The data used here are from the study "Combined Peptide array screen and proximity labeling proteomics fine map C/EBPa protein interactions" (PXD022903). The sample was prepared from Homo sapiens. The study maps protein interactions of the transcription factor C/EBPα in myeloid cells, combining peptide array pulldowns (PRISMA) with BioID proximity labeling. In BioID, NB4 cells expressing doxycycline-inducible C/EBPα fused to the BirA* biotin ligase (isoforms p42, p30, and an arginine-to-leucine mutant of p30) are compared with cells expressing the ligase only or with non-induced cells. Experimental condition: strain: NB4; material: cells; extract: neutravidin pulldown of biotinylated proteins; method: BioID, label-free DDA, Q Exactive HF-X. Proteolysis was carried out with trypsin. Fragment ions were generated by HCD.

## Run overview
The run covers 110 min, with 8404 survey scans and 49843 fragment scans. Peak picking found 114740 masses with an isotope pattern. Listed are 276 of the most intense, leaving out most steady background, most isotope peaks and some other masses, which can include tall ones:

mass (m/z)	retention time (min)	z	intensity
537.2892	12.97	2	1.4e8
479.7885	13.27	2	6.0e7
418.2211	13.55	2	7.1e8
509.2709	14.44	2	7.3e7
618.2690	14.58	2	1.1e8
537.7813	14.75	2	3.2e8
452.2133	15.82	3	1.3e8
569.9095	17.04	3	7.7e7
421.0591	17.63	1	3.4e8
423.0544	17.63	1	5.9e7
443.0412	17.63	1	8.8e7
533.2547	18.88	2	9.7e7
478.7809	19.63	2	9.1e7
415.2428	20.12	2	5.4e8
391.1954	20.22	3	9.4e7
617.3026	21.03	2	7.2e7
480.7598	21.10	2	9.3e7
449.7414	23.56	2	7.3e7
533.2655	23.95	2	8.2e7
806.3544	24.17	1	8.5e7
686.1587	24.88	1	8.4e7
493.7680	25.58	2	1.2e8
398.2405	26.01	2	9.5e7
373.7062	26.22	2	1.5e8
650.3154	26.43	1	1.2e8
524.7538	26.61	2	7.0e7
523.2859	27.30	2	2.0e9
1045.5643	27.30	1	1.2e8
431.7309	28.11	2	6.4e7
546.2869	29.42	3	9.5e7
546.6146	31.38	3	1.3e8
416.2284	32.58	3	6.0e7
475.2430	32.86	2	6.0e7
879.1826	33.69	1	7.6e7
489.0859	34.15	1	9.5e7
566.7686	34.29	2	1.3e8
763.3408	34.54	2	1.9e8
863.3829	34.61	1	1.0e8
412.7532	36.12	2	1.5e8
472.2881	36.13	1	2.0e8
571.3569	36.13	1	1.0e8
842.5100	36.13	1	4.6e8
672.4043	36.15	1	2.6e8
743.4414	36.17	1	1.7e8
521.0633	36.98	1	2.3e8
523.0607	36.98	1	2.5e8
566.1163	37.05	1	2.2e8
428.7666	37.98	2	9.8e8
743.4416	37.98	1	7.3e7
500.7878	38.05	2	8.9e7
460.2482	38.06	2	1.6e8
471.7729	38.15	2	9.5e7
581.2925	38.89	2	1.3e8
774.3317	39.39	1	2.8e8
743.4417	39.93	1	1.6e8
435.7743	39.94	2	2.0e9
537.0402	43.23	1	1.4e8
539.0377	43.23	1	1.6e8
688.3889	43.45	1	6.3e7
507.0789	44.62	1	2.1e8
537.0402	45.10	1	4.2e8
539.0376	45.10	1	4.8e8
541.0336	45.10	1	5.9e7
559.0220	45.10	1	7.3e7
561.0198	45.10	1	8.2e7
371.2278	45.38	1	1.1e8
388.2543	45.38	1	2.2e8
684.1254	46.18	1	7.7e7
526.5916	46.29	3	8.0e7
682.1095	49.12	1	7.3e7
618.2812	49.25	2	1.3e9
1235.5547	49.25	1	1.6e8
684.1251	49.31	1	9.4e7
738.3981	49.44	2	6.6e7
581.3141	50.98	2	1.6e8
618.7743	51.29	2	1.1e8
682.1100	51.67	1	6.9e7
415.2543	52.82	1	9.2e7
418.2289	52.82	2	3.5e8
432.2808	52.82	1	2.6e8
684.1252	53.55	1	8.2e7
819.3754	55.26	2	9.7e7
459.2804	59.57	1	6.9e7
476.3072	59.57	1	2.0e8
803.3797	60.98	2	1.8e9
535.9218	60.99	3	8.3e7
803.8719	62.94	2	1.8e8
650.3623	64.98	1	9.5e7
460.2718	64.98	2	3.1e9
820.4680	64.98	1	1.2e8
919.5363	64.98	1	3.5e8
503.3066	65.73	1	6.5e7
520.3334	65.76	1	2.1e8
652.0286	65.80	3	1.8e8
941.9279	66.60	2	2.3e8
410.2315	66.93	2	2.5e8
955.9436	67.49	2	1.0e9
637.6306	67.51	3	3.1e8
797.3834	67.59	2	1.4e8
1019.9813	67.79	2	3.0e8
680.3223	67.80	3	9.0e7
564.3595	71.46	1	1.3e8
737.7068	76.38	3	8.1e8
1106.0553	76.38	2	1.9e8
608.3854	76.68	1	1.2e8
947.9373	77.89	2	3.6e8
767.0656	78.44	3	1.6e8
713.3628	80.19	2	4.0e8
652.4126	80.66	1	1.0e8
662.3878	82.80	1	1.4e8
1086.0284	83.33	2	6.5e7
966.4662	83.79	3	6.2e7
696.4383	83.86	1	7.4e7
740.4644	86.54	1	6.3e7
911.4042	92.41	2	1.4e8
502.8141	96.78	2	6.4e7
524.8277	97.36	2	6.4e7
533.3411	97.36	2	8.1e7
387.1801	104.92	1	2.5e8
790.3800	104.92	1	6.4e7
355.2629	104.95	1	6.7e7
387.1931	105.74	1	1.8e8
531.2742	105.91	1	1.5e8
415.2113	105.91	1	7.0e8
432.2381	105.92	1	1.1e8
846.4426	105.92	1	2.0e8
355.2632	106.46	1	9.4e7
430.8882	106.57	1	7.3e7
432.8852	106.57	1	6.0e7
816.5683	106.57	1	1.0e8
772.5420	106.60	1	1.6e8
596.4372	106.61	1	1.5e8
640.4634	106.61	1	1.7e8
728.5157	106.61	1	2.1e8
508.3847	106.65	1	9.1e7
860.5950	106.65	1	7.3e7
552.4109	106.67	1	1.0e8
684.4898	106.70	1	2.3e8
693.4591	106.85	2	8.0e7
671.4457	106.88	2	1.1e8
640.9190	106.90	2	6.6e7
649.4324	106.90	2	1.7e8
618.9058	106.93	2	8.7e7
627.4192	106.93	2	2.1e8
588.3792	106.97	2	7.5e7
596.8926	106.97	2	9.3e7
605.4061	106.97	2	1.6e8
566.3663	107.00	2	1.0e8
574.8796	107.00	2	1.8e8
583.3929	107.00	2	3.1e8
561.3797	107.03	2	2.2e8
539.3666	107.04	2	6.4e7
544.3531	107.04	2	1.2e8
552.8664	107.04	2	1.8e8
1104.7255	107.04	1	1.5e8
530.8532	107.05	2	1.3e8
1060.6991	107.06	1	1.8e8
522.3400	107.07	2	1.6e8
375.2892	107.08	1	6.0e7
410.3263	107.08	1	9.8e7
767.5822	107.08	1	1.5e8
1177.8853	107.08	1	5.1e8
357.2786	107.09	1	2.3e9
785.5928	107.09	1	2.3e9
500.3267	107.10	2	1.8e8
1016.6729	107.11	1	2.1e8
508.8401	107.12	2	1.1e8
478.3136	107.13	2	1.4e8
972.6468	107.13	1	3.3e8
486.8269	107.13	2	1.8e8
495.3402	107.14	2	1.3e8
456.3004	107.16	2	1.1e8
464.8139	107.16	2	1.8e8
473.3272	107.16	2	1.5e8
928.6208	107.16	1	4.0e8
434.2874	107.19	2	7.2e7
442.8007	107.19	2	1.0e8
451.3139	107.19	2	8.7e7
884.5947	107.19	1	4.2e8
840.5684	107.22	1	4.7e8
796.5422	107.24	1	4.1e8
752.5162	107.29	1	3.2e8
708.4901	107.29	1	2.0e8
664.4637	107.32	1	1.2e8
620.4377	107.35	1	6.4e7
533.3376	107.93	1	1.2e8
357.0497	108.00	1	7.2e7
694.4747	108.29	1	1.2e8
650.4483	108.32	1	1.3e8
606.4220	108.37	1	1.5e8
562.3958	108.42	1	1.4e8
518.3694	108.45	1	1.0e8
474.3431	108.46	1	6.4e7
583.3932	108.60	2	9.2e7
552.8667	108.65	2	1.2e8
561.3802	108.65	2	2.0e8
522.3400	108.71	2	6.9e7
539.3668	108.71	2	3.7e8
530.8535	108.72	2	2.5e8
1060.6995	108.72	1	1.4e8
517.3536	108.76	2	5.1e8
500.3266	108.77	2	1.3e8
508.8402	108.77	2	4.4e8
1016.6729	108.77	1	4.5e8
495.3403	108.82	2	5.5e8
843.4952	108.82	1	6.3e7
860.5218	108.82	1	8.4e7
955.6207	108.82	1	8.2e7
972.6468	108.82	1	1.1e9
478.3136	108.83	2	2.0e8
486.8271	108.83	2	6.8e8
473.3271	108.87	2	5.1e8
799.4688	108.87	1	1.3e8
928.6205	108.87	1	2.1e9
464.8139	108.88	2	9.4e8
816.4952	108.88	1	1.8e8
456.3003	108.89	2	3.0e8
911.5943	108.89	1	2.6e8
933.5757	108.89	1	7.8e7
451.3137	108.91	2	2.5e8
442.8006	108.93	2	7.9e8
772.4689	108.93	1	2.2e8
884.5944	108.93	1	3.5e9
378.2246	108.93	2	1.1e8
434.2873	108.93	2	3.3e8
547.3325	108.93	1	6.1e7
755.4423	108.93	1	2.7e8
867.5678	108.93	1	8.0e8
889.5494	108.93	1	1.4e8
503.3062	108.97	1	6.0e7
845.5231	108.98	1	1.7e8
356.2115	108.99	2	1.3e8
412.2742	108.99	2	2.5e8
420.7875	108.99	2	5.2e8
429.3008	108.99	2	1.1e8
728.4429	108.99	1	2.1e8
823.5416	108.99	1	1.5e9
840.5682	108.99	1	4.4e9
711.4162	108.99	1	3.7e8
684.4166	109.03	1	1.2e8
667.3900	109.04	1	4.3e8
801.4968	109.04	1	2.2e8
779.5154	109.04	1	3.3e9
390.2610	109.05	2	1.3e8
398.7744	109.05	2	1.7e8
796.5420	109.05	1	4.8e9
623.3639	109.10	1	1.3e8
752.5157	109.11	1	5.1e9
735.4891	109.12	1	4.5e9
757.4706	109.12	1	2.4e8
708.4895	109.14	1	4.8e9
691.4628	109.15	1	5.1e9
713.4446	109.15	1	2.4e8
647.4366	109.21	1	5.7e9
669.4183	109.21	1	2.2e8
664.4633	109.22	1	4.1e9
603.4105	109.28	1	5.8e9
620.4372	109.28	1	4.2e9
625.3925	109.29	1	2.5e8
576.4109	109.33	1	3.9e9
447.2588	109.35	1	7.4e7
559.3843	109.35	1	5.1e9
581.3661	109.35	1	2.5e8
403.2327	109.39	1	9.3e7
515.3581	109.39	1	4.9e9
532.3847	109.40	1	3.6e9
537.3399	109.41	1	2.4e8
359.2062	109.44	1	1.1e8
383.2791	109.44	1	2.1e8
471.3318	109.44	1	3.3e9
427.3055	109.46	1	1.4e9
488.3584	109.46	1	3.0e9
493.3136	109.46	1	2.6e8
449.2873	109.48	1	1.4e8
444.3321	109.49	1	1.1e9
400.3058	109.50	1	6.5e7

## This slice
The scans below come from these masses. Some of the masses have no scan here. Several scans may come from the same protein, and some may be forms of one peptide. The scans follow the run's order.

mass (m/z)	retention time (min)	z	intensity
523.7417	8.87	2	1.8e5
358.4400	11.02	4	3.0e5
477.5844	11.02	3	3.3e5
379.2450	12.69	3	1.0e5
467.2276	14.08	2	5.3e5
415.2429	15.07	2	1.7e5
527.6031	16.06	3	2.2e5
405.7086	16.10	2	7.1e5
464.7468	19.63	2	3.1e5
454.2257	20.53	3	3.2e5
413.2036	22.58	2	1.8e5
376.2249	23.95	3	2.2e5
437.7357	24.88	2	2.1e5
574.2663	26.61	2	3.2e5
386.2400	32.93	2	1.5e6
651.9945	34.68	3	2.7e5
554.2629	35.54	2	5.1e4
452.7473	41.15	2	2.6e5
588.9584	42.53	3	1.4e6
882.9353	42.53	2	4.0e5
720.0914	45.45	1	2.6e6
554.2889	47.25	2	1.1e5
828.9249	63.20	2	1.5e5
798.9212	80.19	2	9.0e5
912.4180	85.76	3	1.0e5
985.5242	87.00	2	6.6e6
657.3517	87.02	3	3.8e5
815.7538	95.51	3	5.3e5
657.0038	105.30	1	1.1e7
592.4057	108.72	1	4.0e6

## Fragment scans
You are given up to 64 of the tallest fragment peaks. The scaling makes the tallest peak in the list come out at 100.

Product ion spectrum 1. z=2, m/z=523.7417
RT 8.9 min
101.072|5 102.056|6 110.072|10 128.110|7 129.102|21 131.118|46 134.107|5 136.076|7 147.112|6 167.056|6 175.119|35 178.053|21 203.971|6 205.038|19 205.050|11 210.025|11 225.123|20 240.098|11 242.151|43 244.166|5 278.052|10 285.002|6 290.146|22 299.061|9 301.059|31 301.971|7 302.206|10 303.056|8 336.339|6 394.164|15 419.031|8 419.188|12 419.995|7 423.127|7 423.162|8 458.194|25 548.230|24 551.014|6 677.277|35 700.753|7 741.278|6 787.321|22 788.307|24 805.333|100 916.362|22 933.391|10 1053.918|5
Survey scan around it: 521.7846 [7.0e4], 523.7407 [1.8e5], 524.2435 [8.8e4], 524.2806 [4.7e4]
Peptide call: LQQEEEDR (confident)
Source protein: E3 ubiquitin-protein ligase RNF169 (RNF169, Q8NCN4)
Peaks accounted for: 175.119 -> y1, 290.146 -> y2, 419.188 -> y3, 548.230 -> y4, 677.277 -> y5, 805.333 -> y6, 933.391 -> y7, 242.151 -> b2, 787.321 -> y6-H2O, 788.307 -> y6-NH3, 394.164 -> y6-H2O²⁺, 916.362 -> y7-NH3, 458.194 -> y7-H2O²⁺, 225.123 -> b2-NH3, 101.072 -> Q immonium, 102.056 -> E immonium

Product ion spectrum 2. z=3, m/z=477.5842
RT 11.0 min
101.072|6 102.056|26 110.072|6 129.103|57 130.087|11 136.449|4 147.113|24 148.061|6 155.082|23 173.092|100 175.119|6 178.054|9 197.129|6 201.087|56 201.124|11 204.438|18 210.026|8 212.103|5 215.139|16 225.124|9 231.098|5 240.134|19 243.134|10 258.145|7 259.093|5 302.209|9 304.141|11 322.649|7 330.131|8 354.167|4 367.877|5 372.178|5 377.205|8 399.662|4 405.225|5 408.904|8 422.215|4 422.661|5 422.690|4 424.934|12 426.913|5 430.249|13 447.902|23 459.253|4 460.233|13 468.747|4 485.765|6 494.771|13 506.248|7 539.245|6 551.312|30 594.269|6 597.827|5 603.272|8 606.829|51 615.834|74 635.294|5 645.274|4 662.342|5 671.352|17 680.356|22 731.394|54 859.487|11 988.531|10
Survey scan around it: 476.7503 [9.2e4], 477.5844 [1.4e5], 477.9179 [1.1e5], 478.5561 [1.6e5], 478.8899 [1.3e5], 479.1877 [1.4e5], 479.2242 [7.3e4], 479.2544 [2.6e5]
Peptide call: AEELEKPKETEK (confident)
Source protein: Craniofacial development protein 1 (CFDP1, Q9UEE9)
Peaks accounted for: 147.113 -> y1, 377.205 -> y3, 506.248 -> y4, 731.394 -> y6, 859.487 -> y7, 430.249 -> y7²⁺, 988.531 -> y8, 494.771 -> y8²⁺, 551.312 -> y9²⁺, 367.877 -> y9³⁺, 615.834 -> y10²⁺, 680.356 -> y11²⁺, 201.087 -> b2, 330.131 -> b3, 129.103 -> y1-H2O, 130.087 -> y1-NH3, 258.145 -> y2-H2O, 485.765 -> y8-H2O²⁺, 606.829 -> y10-H2O²⁺, 671.352 -> y11-H2O²⁺, 173.092 -> a2, 215.139 -> EL-CO internal, 225.124 -> EL-H2O internal, 231.098 -> ET internal, 243.134 -> EL internal, 259.093 -> EE internal, 354.167 -> EEL-H2O internal, 372.178 -> EEL internal, 102.056 -> E immonium

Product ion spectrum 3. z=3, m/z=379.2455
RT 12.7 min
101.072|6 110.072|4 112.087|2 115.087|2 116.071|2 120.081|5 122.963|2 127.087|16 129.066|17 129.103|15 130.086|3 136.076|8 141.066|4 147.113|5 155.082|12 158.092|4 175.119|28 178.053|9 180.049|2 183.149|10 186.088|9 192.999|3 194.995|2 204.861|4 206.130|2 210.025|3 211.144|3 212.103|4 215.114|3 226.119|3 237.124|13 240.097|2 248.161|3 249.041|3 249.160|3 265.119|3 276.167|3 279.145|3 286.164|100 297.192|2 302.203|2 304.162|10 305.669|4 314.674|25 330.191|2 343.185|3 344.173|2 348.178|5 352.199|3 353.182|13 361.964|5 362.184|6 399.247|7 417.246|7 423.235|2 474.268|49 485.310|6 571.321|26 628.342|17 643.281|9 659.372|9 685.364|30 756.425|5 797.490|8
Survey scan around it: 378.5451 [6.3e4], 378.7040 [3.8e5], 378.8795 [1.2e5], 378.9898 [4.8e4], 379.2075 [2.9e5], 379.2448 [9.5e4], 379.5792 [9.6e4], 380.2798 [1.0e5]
Peptide call: KPIPSKPQLK (fairly confident)
Source protein: Msx2-interacting protein (SPEN, Q96T58)
Peaks accounted for: 147.113 -> y1, 485.310 -> y4, 797.490 -> y7, 399.247 -> y7²⁺, 129.103 -> y1-H2O, 130.086 -> y1-NH3, 101.072 -> Q immonium

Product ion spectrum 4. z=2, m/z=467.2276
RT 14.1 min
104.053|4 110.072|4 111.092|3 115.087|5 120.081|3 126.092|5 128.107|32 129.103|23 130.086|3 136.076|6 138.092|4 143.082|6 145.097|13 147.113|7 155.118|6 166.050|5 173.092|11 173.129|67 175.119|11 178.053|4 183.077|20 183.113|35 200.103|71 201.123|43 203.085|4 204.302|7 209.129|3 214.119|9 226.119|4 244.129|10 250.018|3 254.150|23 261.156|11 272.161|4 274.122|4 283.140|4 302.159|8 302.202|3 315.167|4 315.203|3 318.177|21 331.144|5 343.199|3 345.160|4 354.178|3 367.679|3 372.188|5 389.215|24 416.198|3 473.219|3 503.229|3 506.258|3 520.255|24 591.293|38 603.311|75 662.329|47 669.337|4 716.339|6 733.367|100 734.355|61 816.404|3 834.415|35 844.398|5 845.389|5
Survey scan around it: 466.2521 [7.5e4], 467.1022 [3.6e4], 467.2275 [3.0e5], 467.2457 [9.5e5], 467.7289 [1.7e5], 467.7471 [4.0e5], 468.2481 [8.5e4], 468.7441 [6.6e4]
Peptide call: AQMPTTER (fairly confident)
Source protein: Caspase-1 (CASP1, P29466)
Peaks accounted for: 175.119 -> y1, 506.258 -> y4, 603.311 -> y5, 302.159 -> y5²⁺, 734.355 -> y6, 367.679 -> y6²⁺, 200.103 -> b2, 331.144 -> b3, 716.339 -> y6-H2O, 844.398 -> y7-H2O, 845.389 -> y7-NH3, 183.077 -> b2-NH3, 104.053 -> M immonium

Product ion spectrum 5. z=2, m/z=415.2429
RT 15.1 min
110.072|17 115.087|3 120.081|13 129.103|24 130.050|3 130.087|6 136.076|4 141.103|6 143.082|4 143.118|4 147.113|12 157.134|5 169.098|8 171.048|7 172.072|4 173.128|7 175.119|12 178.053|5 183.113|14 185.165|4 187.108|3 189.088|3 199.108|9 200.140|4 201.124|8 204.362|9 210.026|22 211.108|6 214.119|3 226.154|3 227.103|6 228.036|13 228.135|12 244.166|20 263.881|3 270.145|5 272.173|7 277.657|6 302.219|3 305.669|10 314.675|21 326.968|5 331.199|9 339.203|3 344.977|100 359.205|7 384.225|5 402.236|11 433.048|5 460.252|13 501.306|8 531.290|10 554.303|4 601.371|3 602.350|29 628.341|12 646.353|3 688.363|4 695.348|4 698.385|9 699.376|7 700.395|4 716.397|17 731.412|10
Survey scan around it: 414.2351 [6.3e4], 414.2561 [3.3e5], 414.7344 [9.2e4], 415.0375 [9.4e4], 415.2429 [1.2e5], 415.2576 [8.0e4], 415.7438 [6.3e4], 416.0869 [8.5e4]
Peptide call: LNTVASPK (confident)
Source protein: Msx2-interacting protein (SPEN, Q96T58)
Peaks accounted for: 147.113 -> y1, 244.166 -> y2, 331.199 -> y3, 402.236 -> y4, 501.306 -> y5, 602.350 -> y6, 716.397 -> y7, 228.135 -> b2, 129.103 -> y1-H2O, 130.087 -> y1-NH3, 226.154 -> y2-H2O, 384.225 -> y4-H2O, 698.385 -> y7-H2O, 211.108 -> b2-NH3, 200.140 -> a2

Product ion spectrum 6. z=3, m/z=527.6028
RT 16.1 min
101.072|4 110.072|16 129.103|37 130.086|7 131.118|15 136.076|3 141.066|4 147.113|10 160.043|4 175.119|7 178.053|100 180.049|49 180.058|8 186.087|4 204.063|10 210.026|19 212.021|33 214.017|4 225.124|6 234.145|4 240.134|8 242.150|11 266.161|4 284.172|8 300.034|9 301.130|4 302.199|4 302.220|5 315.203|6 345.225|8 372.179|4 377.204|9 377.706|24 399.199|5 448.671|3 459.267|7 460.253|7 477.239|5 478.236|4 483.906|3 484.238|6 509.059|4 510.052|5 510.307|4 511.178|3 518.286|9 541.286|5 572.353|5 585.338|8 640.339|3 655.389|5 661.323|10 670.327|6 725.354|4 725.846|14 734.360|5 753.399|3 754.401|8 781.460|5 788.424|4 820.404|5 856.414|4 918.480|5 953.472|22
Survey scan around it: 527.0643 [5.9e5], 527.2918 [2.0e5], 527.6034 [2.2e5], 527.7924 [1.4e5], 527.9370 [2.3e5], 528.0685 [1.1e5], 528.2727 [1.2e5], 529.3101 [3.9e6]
Peptide call: LQEEKPSEDQIHK (confident)
Source protein: E3 ubiquitin-protein ligase RNF169 (RNF169, Q8NCN4)
Peaks accounted for: 147.113 -> y1, 284.172 -> y2, 640.339 -> y5, 856.414 -> y7, 953.472 -> y8, 477.239 -> y8²⁺, 541.286 -> y9²⁺, 670.327 -> y11²⁺, 734.360 -> y12²⁺, 242.150 -> b2, 129.103 -> y1-H2O, 130.086 -> y1-NH3, 266.161 -> y2-H2O, 661.323 -> y11-H2O²⁺, 725.354 -> y12-H2O²⁺, 725.846 -> y12-NH3²⁺, 225.124 -> b2-NH3, 484.238 -> EEKP internal, 101.072 -> Q immonium, 110.072 -> H immonium

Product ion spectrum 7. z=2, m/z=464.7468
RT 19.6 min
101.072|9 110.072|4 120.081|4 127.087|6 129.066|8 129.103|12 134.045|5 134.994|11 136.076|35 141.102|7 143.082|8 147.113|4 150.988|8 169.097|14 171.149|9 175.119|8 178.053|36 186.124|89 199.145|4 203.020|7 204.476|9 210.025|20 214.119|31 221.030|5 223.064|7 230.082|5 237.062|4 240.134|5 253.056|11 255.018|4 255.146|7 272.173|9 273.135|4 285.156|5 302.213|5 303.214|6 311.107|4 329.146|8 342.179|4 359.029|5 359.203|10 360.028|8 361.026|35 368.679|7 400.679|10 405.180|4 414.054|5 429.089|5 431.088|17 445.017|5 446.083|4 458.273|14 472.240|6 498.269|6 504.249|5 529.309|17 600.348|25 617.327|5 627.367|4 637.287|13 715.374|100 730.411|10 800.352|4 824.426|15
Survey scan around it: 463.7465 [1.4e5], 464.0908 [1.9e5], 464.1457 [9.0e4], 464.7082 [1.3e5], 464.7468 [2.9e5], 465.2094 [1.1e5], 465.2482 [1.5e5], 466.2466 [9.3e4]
Peptide call: NVDAAVSPR (confident)
Source protein: Msx2-interacting protein (SPEN, Q96T58)
Peaks accounted for: 175.119 -> y1, 272.173 -> y2, 359.203 -> y3, 458.273 -> y4, 529.309 -> y5, 600.348 -> y6, 715.374 -> y7, 214.119 -> b2, 329.146 -> b3, 255.146 -> y2-NH3, 342.179 -> y3-NH3, 186.124 -> a2, 143.082 -> AA internal

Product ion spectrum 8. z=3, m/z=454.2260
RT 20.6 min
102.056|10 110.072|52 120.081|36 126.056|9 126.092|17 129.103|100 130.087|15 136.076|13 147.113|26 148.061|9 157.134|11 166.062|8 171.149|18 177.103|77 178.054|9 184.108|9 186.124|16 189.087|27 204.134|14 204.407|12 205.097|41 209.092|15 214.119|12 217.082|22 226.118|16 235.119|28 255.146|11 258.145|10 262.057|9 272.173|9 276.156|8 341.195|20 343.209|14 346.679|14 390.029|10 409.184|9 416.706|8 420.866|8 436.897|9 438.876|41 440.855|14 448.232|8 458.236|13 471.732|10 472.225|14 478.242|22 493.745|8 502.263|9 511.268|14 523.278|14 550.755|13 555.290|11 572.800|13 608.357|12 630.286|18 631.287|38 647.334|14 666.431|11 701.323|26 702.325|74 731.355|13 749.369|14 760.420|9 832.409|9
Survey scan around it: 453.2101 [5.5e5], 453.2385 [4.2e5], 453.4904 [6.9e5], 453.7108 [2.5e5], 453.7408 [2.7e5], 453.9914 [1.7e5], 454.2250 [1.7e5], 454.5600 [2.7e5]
Peptide call: SEAIQTSHFQGR (tentative)
Source protein: Focadhesin (FOCAD, Q5VW36), if the peptide is right
Peaks accounted for: 731.355 -> y6, 832.409 -> y7, 416.706 -> y7²⁺, 572.800 -> y10²⁺, 217.082 -> b2, 471.732 -> y8-H2O²⁺, 472.225 -> y8-NH3²⁺, 189.087 -> a2, 102.056 -> E immonium, 110.072 -> H immonium, 120.081 -> F immonium
Further peaks fit a co-eluting peptide: DKPHVNVGTIGHVDHGK, 4+, precursor 453.24. Ions: 147.113 -> y1, 204.134 -> y2, 341.195 -> y3, 478.242 -> b4, 555.290 -> y5, 749.369 -> y7

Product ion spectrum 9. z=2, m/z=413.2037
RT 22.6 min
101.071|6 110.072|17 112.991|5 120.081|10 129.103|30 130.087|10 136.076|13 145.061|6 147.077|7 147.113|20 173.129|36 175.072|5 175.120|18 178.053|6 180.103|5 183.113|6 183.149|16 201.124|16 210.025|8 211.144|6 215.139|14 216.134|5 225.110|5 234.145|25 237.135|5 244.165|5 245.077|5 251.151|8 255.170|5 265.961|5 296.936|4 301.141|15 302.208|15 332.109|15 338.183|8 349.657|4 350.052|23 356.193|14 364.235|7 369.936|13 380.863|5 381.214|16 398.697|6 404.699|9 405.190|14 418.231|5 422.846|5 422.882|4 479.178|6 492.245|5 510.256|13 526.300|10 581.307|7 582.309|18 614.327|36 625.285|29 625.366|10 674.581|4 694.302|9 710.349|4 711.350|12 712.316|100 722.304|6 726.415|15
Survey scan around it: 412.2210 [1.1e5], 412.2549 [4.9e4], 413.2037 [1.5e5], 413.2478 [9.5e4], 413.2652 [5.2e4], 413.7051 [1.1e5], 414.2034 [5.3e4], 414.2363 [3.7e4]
Peptide call: LSDEFSK (confident)
Source protein: ATP-dependent RNA helicase DDX50 (DDX50, Q9BQ39)
Peaks accounted for: 147.113 -> y1, 234.145 -> y2, 381.214 -> y3, 510.256 -> y4, 625.285 -> y5, 712.316 -> y6, 201.124 -> b2, 129.103 -> y1-H2O, 130.087 -> y1-NH3, 216.134 -> y2-H2O, 492.245 -> y4-H2O, 694.302 -> y6-H2O, 183.113 -> b2-H2O, 173.129 -> a2, 332.109 -> SDE internal, 479.178 -> SDEF internal, 120.081 -> F immonium

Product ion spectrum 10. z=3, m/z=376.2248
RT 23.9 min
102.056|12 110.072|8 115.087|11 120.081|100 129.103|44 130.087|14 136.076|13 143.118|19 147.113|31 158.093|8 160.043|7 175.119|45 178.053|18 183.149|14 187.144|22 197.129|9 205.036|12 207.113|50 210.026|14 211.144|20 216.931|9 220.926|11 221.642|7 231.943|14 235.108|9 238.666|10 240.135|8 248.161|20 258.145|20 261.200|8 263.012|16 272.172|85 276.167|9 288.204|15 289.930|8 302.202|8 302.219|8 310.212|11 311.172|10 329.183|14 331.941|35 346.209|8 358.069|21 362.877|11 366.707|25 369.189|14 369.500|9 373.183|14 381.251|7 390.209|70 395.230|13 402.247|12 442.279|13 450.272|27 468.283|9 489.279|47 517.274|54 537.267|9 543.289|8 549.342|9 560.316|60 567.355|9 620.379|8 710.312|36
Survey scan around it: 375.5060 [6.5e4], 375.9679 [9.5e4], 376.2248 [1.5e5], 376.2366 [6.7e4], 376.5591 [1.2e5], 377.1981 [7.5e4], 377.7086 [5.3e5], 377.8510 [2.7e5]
Peptide call: EKPLVAVNTR (confident)
Source protein: E3 ubiquitin-protein ligase RNF169 (RNF169, Q8NCN4)
Peaks accounted for: 175.119 -> y1, 276.167 -> y2, 390.209 -> y3, 489.279 -> y4, 560.316 -> y5, 258.145 -> b2, 468.283 -> b4, 567.355 -> b5, 158.093 -> y1-NH3, 373.183 -> y3-NH3, 543.289 -> y5-NH3, 240.135 -> b2-H2O, 450.272 -> b4-H2O, 549.342 -> b5-H2O, 620.379 -> b6-H2O, 102.056 -> a1, 310.212 -> PLV internal, 381.251 -> PLVA internal

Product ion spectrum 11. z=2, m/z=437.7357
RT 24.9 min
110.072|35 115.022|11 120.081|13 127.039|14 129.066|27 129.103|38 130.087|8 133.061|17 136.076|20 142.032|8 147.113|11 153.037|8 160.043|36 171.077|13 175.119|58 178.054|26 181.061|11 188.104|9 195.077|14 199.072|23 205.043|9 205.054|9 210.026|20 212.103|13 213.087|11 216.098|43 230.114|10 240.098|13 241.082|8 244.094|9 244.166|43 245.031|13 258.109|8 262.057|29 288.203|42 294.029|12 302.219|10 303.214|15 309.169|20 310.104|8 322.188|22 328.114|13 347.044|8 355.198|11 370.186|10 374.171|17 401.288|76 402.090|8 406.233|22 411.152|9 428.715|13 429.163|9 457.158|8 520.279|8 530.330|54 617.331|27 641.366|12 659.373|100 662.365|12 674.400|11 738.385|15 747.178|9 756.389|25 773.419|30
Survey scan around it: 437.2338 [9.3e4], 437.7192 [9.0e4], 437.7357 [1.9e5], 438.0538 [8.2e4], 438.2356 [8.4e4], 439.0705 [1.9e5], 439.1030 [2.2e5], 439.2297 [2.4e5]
Peptide call: TNEELLR (confident)
Source protein: Pseudouridylate synthase RPUSD2 (RPUSD2, Q8IZ73)
Peaks accounted for: 175.119 -> y1, 288.203 -> y2, 401.288 -> y3, 530.330 -> y4, 659.373 -> y5, 773.419 -> y6, 216.098 -> b2, 641.366 -> y5-H2O, 756.389 -> y6-NH3, 199.072 -> b2-NH3, 328.114 -> b3-NH3, 457.158 -> b4-NH3, 188.104 -> a2

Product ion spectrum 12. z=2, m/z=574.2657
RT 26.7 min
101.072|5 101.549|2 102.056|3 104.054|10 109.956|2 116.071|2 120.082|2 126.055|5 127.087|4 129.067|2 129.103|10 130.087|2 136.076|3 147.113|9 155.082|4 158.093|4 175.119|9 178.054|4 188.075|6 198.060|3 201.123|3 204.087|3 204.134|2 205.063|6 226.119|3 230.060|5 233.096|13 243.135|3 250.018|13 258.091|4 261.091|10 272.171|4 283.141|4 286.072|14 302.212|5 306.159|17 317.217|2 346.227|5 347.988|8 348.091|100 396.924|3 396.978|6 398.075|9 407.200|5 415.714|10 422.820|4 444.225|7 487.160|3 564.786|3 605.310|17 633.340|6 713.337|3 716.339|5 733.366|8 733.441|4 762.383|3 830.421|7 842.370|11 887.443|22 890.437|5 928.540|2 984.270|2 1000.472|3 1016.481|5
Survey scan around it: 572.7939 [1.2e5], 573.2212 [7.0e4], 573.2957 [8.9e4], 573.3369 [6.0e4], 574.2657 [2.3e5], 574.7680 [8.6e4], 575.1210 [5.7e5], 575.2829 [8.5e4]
Peptide call: MEGPQGAC[Carbamidomethyl]GLK (confident)
Source protein: BCL-6 corepressor-like protein 1 (BCORL1, Q5H9F3)
Peaks accounted for: 147.113 -> y1, 317.217 -> y3, 605.310 -> y6, 733.366 -> y7, 830.421 -> y8, 415.714 -> y8²⁺, 887.443 -> y9, 444.225 -> y9²⁺, 1016.481 -> y10, 261.091 -> b2, 129.103 -> y1-H2O, 130.087 -> y1-NH3, 716.339 -> y7-NH3, 407.200 -> y8-NH3²⁺, 233.096 -> a2, 283.141 -> GPQ internal, 101.072 -> Q immonium, 102.056 -> E immonium, 104.054 -> M immonium

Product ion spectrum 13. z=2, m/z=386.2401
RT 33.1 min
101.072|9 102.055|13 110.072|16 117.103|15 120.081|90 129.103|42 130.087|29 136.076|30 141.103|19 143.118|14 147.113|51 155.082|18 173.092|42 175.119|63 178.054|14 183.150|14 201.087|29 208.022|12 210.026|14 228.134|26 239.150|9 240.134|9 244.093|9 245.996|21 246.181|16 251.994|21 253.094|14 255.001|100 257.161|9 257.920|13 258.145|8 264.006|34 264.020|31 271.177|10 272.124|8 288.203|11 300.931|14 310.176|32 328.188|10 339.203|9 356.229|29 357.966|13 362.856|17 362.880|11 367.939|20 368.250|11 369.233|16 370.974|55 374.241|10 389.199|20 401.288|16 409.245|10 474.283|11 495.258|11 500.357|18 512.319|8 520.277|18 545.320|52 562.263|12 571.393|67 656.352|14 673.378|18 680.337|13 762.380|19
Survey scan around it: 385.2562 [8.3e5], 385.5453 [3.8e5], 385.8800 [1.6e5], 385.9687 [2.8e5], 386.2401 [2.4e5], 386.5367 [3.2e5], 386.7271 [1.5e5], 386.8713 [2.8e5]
Peptide call: AEAVLLR (confident)
Source protein: DNA polymerase delta catalytic subunit (POLD1, P28340)
Peaks accounted for: 175.119 -> y1, 288.203 -> y2, 401.288 -> y3, 500.357 -> y4, 571.393 -> y5, 201.087 -> b2, 272.124 -> b3, 271.177 -> y2-NH3, 173.092 -> a2, 102.055 -> E immonium

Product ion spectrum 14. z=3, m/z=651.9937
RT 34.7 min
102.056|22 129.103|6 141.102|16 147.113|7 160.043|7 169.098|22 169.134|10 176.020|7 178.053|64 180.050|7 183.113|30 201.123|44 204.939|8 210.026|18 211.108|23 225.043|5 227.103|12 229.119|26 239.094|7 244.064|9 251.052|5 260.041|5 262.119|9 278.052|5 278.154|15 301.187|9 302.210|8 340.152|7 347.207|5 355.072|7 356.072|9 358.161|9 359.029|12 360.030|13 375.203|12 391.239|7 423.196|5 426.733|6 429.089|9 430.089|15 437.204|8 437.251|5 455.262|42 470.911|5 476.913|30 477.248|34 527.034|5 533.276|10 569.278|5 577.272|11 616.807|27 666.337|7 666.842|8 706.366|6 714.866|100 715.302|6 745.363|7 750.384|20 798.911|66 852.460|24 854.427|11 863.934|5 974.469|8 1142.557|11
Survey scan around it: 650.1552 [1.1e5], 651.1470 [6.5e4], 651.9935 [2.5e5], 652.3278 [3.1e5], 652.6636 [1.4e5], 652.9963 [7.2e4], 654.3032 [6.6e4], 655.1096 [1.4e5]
Peptide call: EVEPAPVGGEHPSAAAPGPGK (confident)
Source protein: Pseudouridylate synthase RPUSD2 (RPUSD2, Q8IZ73)
Peaks accounted for: 147.113 -> y1, 301.187 -> y3, 455.262 -> y5, 852.460 -> y10, 426.733 -> y10²⁺, 616.807 -> y14²⁺, 666.337 -> y15²⁺, 714.866 -> y16²⁺, 750.384 -> y17²⁺, 798.911 -> y18²⁺, 229.119 -> b2, 358.161 -> b3, 129.103 -> y1-H2O, 854.427 -> y19-H2O²⁺, 211.108 -> b2-H2O, 340.152 -> b3-H2O, 437.204 -> b4-H2O, 102.056 -> a1, 201.123 -> a2, 141.102 -> PA-CO internal, 169.098 -> PA internal, 227.103 -> EP internal, 577.272 -> PVGGEH internal, 666.842 -> y15²⁺ M+1

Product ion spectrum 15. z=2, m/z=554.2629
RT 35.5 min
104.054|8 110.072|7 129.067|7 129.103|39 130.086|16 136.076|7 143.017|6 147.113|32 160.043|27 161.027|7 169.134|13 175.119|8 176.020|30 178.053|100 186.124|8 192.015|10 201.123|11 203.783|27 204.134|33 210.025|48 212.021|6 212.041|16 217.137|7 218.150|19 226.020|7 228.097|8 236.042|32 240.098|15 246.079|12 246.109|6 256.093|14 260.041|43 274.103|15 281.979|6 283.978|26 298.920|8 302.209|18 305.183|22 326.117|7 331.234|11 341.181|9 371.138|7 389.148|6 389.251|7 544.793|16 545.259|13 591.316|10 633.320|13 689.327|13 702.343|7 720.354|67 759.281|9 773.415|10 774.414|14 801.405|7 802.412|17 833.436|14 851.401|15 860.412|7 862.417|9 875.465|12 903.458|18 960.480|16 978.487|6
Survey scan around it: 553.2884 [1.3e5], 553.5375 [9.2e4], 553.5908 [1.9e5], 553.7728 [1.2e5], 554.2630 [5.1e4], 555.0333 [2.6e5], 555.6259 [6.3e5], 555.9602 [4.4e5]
Peptide call: QQMEMEIAK (confident)
Source protein: Msx2-interacting protein (SPEN, Q96T58)
Peaks accounted for: 147.113 -> y1, 218.150 -> y2, 331.234 -> y3, 591.316 -> y5, 720.354 -> y6, 851.401 -> y7, 129.103 -> y1-H2O, 130.086 -> y1-NH3, 201.123 -> y2-NH3, 702.343 -> y6-H2O, 240.098 -> b2-NH3, 371.138 -> b3-NH3, 759.281 -> b6-H2O, 545.259 -> precursor-H2O²⁺, 389.148 -> QME internal, 104.054 -> M immonium

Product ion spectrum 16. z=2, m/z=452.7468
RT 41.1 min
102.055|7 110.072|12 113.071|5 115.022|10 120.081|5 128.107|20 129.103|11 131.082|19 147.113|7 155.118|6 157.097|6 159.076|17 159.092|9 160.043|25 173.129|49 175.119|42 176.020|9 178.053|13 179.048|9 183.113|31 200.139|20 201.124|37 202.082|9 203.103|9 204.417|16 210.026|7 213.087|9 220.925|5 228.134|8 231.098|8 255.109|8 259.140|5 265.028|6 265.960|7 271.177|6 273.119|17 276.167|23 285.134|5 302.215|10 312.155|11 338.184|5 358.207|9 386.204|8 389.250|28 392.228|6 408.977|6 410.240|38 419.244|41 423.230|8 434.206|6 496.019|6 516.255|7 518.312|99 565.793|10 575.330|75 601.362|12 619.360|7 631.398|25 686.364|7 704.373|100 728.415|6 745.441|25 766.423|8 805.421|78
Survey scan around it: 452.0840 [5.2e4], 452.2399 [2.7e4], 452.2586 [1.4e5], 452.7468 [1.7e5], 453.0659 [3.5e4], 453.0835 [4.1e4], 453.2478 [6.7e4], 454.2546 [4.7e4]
Peptide call: VTEWITR (confident)
Source protein: Msx2-interacting protein (SPEN, Q96T58)
Peaks accounted for: 175.119 -> y1, 276.167 -> y2, 389.250 -> y3, 575.330 -> y4, 704.373 -> y5, 805.421 -> y6, 201.124 -> b2, 259.140 -> y2-NH3, 686.364 -> y5-H2O, 183.113 -> b2-H2O, 312.155 -> b3-H2O, 173.129 -> a2, 203.103 -> TE-CO internal, 213.087 -> TE-H2O internal, 231.098 -> TE internal, 102.055 -> E immonium, 159.092 -> W immonium
Further peaks fit a co-eluting peptide: ASNIVMLR, 2+, precursor 452.26. Ions: 159.076 -> b2, 273.119 -> b3, 386.204 -> b4, 419.244 -> y3, 518.312 -> y4, 631.398 -> y5, 745.441 -> y6

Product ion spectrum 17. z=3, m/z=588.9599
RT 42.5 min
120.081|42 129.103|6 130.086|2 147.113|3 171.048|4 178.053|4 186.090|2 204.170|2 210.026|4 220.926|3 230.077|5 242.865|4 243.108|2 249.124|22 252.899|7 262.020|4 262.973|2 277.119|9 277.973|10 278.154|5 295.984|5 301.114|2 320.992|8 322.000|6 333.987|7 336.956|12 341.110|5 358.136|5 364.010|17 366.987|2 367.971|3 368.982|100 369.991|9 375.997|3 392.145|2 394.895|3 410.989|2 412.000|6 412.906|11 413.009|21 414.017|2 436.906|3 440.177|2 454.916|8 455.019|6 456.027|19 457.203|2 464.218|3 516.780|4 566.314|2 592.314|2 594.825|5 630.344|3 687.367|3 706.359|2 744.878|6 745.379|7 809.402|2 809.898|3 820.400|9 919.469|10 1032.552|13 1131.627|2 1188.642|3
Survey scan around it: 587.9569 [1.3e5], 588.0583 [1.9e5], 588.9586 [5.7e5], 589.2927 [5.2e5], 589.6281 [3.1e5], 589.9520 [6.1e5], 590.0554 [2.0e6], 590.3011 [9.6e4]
Peptide call: FEDNAGVIVNNKGEMK (confident)
Source protein: Large ribosomal subunit protein uL14 (RPL23, P62829)
Peaks accounted for: 147.113 -> y1, 278.154 -> y2, 464.218 -> y4, 592.314 -> y5, 706.359 -> y6, 820.400 -> y7, 919.469 -> y8, 1032.552 -> y9, 516.780 -> y9²⁺, 1131.627 -> y10, 566.314 -> y10²⁺, 1188.642 -> y11, 594.825 -> y11²⁺, 630.344 -> y12²⁺, 687.367 -> y13²⁺, 744.878 -> y14²⁺, 809.402 -> y15²⁺, 277.119 -> b2, 392.145 -> b3, 129.103 -> y1-H2O, 130.086 -> y1-NH3, 249.124 -> a2, 243.108 -> NAG internal, 301.114 -> DNA internal, 358.136 -> DNAG internal, 120.081 -> F immonium, 745.379 -> y14²⁺ M+1, 809.898 -> y15²⁺ M+1

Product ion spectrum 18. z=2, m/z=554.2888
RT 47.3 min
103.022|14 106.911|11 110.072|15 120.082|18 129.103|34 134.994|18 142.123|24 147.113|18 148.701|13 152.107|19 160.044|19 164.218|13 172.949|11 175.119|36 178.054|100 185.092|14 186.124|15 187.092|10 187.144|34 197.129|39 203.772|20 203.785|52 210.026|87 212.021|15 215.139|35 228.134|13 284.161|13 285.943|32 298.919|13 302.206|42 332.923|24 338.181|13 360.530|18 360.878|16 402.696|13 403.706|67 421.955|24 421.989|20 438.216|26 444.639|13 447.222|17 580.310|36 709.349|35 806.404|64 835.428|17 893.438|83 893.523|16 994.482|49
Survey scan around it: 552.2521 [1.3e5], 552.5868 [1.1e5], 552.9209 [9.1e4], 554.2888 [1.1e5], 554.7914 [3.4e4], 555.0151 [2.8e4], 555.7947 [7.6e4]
Peptide call: LTSPEELYR (confident)
Source protein: Activator of 90 kDa heat shock protein ATPase homolog 1 (AHSA1, O95433)
Peaks accounted for: 175.119 -> y1, 338.181 -> y2, 580.310 -> y4, 709.349 -> y5, 806.404 -> y6, 403.706 -> y6²⁺, 893.438 -> y7, 447.222 -> y7²⁺, 994.482 -> y8, 215.139 -> b2, 438.216 -> y7-H2O²⁺, 197.129 -> b2-H2O, 284.161 -> b3-H2O, 187.144 -> a2, 185.092 -> SP internal

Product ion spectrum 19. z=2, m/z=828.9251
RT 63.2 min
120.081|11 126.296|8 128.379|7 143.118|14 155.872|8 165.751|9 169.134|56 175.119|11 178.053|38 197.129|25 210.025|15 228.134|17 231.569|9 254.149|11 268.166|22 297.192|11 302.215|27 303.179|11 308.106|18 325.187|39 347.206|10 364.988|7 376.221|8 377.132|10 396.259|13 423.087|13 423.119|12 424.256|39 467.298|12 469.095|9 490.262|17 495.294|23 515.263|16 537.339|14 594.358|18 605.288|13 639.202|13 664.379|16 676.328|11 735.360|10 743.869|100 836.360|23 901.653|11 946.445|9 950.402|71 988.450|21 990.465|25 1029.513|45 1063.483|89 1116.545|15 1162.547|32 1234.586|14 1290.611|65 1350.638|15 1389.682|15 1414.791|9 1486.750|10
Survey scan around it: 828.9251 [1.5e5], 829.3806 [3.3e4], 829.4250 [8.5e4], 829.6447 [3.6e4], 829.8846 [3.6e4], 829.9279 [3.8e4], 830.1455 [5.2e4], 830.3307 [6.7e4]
Peptide call: GLPVGAVINC[Carbamidomethyl]ADNTGAK (confident)
Source protein: Large ribosomal subunit protein uL14 (RPL23, P62829)
Peaks accounted for: 376.221 -> y4, 490.262 -> y5, 605.288 -> y6, 676.328 -> y7, 836.360 -> y8, 950.402 -> y9, 1063.483 -> y10, 1162.547 -> y11, 1290.611 -> y13, 1389.682 -> y14, 1486.750 -> y15, 743.869 -> y15²⁺, 268.166 -> b3, 424.256 -> b5, 495.294 -> b6, 594.358 -> b7, 735.360 -> y15-NH3²⁺, 143.118 -> a2, 396.259 -> a5, 467.298 -> a6, 169.134 -> PV-CO internal, 197.129 -> PV internal, 228.134 -> IN internal, 254.149 -> PVG internal, 325.187 -> PVGA internal, 537.339 -> PVGAVI internal

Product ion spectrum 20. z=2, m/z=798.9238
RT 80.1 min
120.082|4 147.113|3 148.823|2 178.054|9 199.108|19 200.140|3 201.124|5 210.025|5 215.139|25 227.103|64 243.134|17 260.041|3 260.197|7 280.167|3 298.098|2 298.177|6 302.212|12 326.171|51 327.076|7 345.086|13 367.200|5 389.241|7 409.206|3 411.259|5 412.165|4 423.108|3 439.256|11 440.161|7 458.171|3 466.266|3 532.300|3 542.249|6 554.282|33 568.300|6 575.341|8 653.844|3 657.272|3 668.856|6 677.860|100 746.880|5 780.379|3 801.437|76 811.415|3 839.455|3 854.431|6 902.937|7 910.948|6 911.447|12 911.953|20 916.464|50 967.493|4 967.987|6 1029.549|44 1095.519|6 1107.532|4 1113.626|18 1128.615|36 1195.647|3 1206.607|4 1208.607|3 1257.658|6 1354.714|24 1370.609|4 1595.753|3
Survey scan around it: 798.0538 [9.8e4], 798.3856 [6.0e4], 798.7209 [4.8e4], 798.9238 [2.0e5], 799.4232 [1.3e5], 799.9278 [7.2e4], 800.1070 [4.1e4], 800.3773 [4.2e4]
Peptide call: LEPEVLDPESVELK (confident)
Source protein: Flap endonuclease 1 (FEN1, P39748)
Peaks accounted for: 147.113 -> y1, 260.197 -> y2, 389.241 -> y3, 575.341 -> y5, 801.437 -> y7, 916.464 -> y8, 1029.549 -> y9, 1128.615 -> y10, 1257.658 -> y11, 1354.714 -> y12, 677.860 -> y12²⁺, 243.134 -> b2, 568.300 -> b5, 1208.607 -> b11, 668.856 -> y12-H2O²⁺, 215.139 -> a2, 199.108 -> EP-CO internal, 227.103 -> EP internal, 326.171 -> PEV internal, 439.256 -> PEVL internal, 542.249 -> PESVE internal, 554.282 -> PEVLD internal

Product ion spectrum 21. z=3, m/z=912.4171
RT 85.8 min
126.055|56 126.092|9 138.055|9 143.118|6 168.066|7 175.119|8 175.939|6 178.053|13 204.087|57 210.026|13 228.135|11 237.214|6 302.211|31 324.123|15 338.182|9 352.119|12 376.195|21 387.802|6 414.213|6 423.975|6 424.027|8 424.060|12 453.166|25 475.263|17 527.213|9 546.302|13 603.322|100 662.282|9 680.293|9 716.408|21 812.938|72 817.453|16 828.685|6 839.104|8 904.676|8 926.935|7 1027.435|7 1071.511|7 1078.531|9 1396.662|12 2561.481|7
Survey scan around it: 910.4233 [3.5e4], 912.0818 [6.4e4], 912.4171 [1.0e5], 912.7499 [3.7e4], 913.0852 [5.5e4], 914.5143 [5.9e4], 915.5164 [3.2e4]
Peptide call: none found

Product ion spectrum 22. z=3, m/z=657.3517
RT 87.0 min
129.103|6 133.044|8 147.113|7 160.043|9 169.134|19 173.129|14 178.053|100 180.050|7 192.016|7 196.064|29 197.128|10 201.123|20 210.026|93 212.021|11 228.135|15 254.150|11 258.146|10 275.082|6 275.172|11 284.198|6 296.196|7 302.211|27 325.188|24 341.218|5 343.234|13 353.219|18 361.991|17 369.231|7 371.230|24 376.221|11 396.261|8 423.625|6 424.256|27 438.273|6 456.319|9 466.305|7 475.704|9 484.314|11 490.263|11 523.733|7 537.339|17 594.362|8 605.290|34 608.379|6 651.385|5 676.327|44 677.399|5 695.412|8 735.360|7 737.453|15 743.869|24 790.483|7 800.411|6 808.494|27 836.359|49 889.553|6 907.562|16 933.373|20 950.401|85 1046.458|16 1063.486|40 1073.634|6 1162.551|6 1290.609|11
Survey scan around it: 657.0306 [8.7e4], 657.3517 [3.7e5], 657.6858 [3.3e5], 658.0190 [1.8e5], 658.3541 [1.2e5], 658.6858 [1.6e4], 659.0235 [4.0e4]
Relative to scan 19, this peptide measures about 313.20 Da heavier. The peaks in common include that scan's y6, y7, y8, y9, y10, y11, y13 and y15²⁺. Shifted by that mass: that scan's b5 to 737.453 (b8 here), b6 to 808.494 (b9 here), b7 to 907.562 (b10 here).
Peptide call: ISLGLPVGAVINC[Carbamidomethyl]ADNTGAK (confident)
Source protein: Large ribosomal subunit protein uL14 (RPL23, P62829)
Peaks accounted for: 147.113 -> y1, 275.172 -> y3, 376.221 -> y4, 490.263 -> y5, 605.290 -> y6, 676.327 -> y7, 836.359 -> y8, 950.401 -> y9, 475.704 -> y9²⁺, 1063.486 -> y10, 1162.551 -> y11, 1290.609 -> y13, 743.869 -> y15²⁺, 800.411 -> y16²⁺, 201.123 -> b2, 371.230 -> b4, 484.314 -> b5, 737.453 -> b8, 808.494 -> b9, 907.562 -> b10, 129.103 -> y1-H2O, 258.146 -> y3-NH3, 933.373 -> y9-NH3, 1046.458 -> y10-NH3, 523.733 -> y10-NH3²⁺, 735.360 -> y15-NH3²⁺, 296.196 -> b3-H2O, 353.219 -> b4-H2O, 466.305 -> b5-H2O, 790.483 -> b9-H2O, 889.553 -> b10-H2O, 173.129 -> a2, 343.234 -> a4, 456.319 -> a5, 169.134 -> PV-CO internal, 197.128 -> PV internal, 228.135 -> IN internal, 254.150 -> PVG internal, 275.082 -> NC[Carbamidomethyl] internal, 284.198 -> LGL internal, 325.188 -> PVGA internal, 341.218 -> GAVI internal, 424.256 -> PVGAV internal, 537.339 -> PVGAVI internal, 133.044 -> C(cam) immonium

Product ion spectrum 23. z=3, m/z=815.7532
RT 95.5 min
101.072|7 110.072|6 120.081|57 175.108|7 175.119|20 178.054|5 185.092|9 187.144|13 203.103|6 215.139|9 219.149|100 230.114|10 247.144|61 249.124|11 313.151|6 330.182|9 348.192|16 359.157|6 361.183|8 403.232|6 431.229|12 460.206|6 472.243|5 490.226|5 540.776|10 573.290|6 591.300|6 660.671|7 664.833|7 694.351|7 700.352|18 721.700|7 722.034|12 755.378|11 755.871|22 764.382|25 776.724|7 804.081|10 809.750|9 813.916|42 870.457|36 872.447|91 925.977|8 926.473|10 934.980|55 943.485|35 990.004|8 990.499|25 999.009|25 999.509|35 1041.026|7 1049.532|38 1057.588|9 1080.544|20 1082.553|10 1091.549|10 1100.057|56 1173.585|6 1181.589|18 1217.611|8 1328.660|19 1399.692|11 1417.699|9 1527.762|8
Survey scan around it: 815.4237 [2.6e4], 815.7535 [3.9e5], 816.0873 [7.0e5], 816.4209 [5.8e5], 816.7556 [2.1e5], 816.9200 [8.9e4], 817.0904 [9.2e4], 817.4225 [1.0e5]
Peptide call: VFTTQELVQAFTHAPATLEADR (confident)
Source protein: Activator of 90 kDa heat shock protein ATPase homolog 1 (AHSA1, O95433)
Peaks accounted for: 175.119 -> y1, 361.183 -> y3, 490.226 -> y4, 872.447 -> y8, 943.485 -> y9, 472.243 -> y9²⁺, 1080.544 -> y10, 540.776 -> y10²⁺, 1181.589 -> y11, 591.300 -> y11²⁺, 1328.660 -> y12, 664.833 -> y12²⁺, 1399.692 -> y13, 700.352 -> y13²⁺, 1527.762 -> y14, 764.382 -> y14²⁺, 813.916 -> y15²⁺, 870.457 -> y16²⁺, 934.980 -> y17²⁺, 999.009 -> y18²⁺, 1049.532 -> y19²⁺, 1100.057 -> y20²⁺, 1173.585 -> y21²⁺, 247.144 -> b2, 348.192 -> b3, 755.378 -> y14-H2O²⁺, 755.871 -> y14-NH3²⁺, 925.977 -> y17-H2O²⁺, 990.004 -> y18-H2O²⁺, 990.499 -> y18-NH3²⁺, 1041.026 -> y19-NH3²⁺, 1091.549 -> y20-NH3²⁺, 330.182 -> b3-H2O, 431.229 -> b4-H2O, 219.149 -> a2, 809.750 -> precursor-H2O³⁺, 175.108 -> TT-CO internal, 185.092 -> TT-H2O internal, 187.144 -> TL-CO internal, 203.103 -> TT internal, 215.139 -> TL internal, 230.114 -> TQ internal, 249.124 -> FT internal, 359.157 -> TQE internal, 460.206 -> TTQE internal, 101.072 -> Q immonium, 110.072 -> H immonium, 120.081 -> F immonium, 926.473 -> y17-H2O²⁺ M+1, 999.509 -> y18²⁺ M+1

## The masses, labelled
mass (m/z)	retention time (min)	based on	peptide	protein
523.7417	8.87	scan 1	LQQEEEDR	RNF169
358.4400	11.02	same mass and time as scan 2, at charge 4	AEELEKPKETEK	CFDP1
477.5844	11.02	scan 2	AEELEKPKETEK	CFDP1
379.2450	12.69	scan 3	KPIPSKPQLK	SPEN
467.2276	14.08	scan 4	AQMPTTER	CASP1
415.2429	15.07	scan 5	LNTVASPK	SPEN
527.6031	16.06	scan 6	LQEEKPSEDQIHK	RNF169
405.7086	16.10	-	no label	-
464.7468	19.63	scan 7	NVDAAVSPR	SPEN
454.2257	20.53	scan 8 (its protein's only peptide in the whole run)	SEAIQTSHFQGR (uncertain)	FOCAD, if the peptide is right (rests on one peptide)
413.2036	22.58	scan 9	LSDEFSK	DDX50
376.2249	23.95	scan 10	EKPLVAVNTR	RNF169
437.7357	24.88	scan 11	TNEELLR	RPUSD2
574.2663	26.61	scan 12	MEGPQGAC[Carbamidomethyl]GLK	BCORL1
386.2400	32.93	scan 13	AEAVLLR	POLD1
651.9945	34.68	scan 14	EVEPAPVGGEHPSAAAPGPGK	RPUSD2
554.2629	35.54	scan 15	QQMEMEIAK	SPEN
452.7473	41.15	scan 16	VTEWITR	SPEN
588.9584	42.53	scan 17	FEDNAGVIVNNKGEMK	RPL23
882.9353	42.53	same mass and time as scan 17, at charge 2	FEDNAGVIVNNKGEMK	RPL23
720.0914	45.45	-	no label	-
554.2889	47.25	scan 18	LTSPEELYR	AHSA1
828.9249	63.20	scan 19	GLPVGAVINC[Carbamidomethyl]ADNTGAK	RPL23
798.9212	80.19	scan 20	LEPEVLDPESVELK	FEN1
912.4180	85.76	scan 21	no label	-
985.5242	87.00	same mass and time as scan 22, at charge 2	ISLGLPVGAVINC[Carbamidomethyl]ADNTGAK	RPL23
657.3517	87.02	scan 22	ISLGLPVGAVINC[Carbamidomethyl]ADNTGAK	RPL23
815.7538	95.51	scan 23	VFTTQELVQAFTHAPATLEADR	AHSA1
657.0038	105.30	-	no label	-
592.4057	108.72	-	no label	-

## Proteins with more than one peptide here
- Scans 1, 6 and 10: 3 peptides of E3 ubiquitin-protein ligase RNF169 (RNF169, Q8NCN4). These scans cover residues 198-210, 474-483 and 663-670 of its 708 residues.
- Scans 3, 5, 7, 15 and 16: 5 peptides of Msx2-interacting protein (SPEN, Q96T58). These scans cover residues 1057-1064, 1105-1114, 1180-1188, 2095-2103 and 2498-2504 of its 3664 residues.
- Scans 11 and 14: 2 peptides of Pseudouridylate synthase RPUSD2 (RPUSD2, Q8IZ73). These scans cover residues 78-98 and 407-413 of its 545 residues.
- Scans 17, 19 and 22: 3 peptides of Large ribosomal subunit protein uL14 (RPL23, P62829). These scans cover residues 16-35 and 98-113 of its 140 residues.
- Scans 18 and 23: 2 peptides of Activator of 90 kDa heat shock protein ATPase homolog 1 (AHSA1, O95433). These scans cover residues 216-246 of its 338 residues.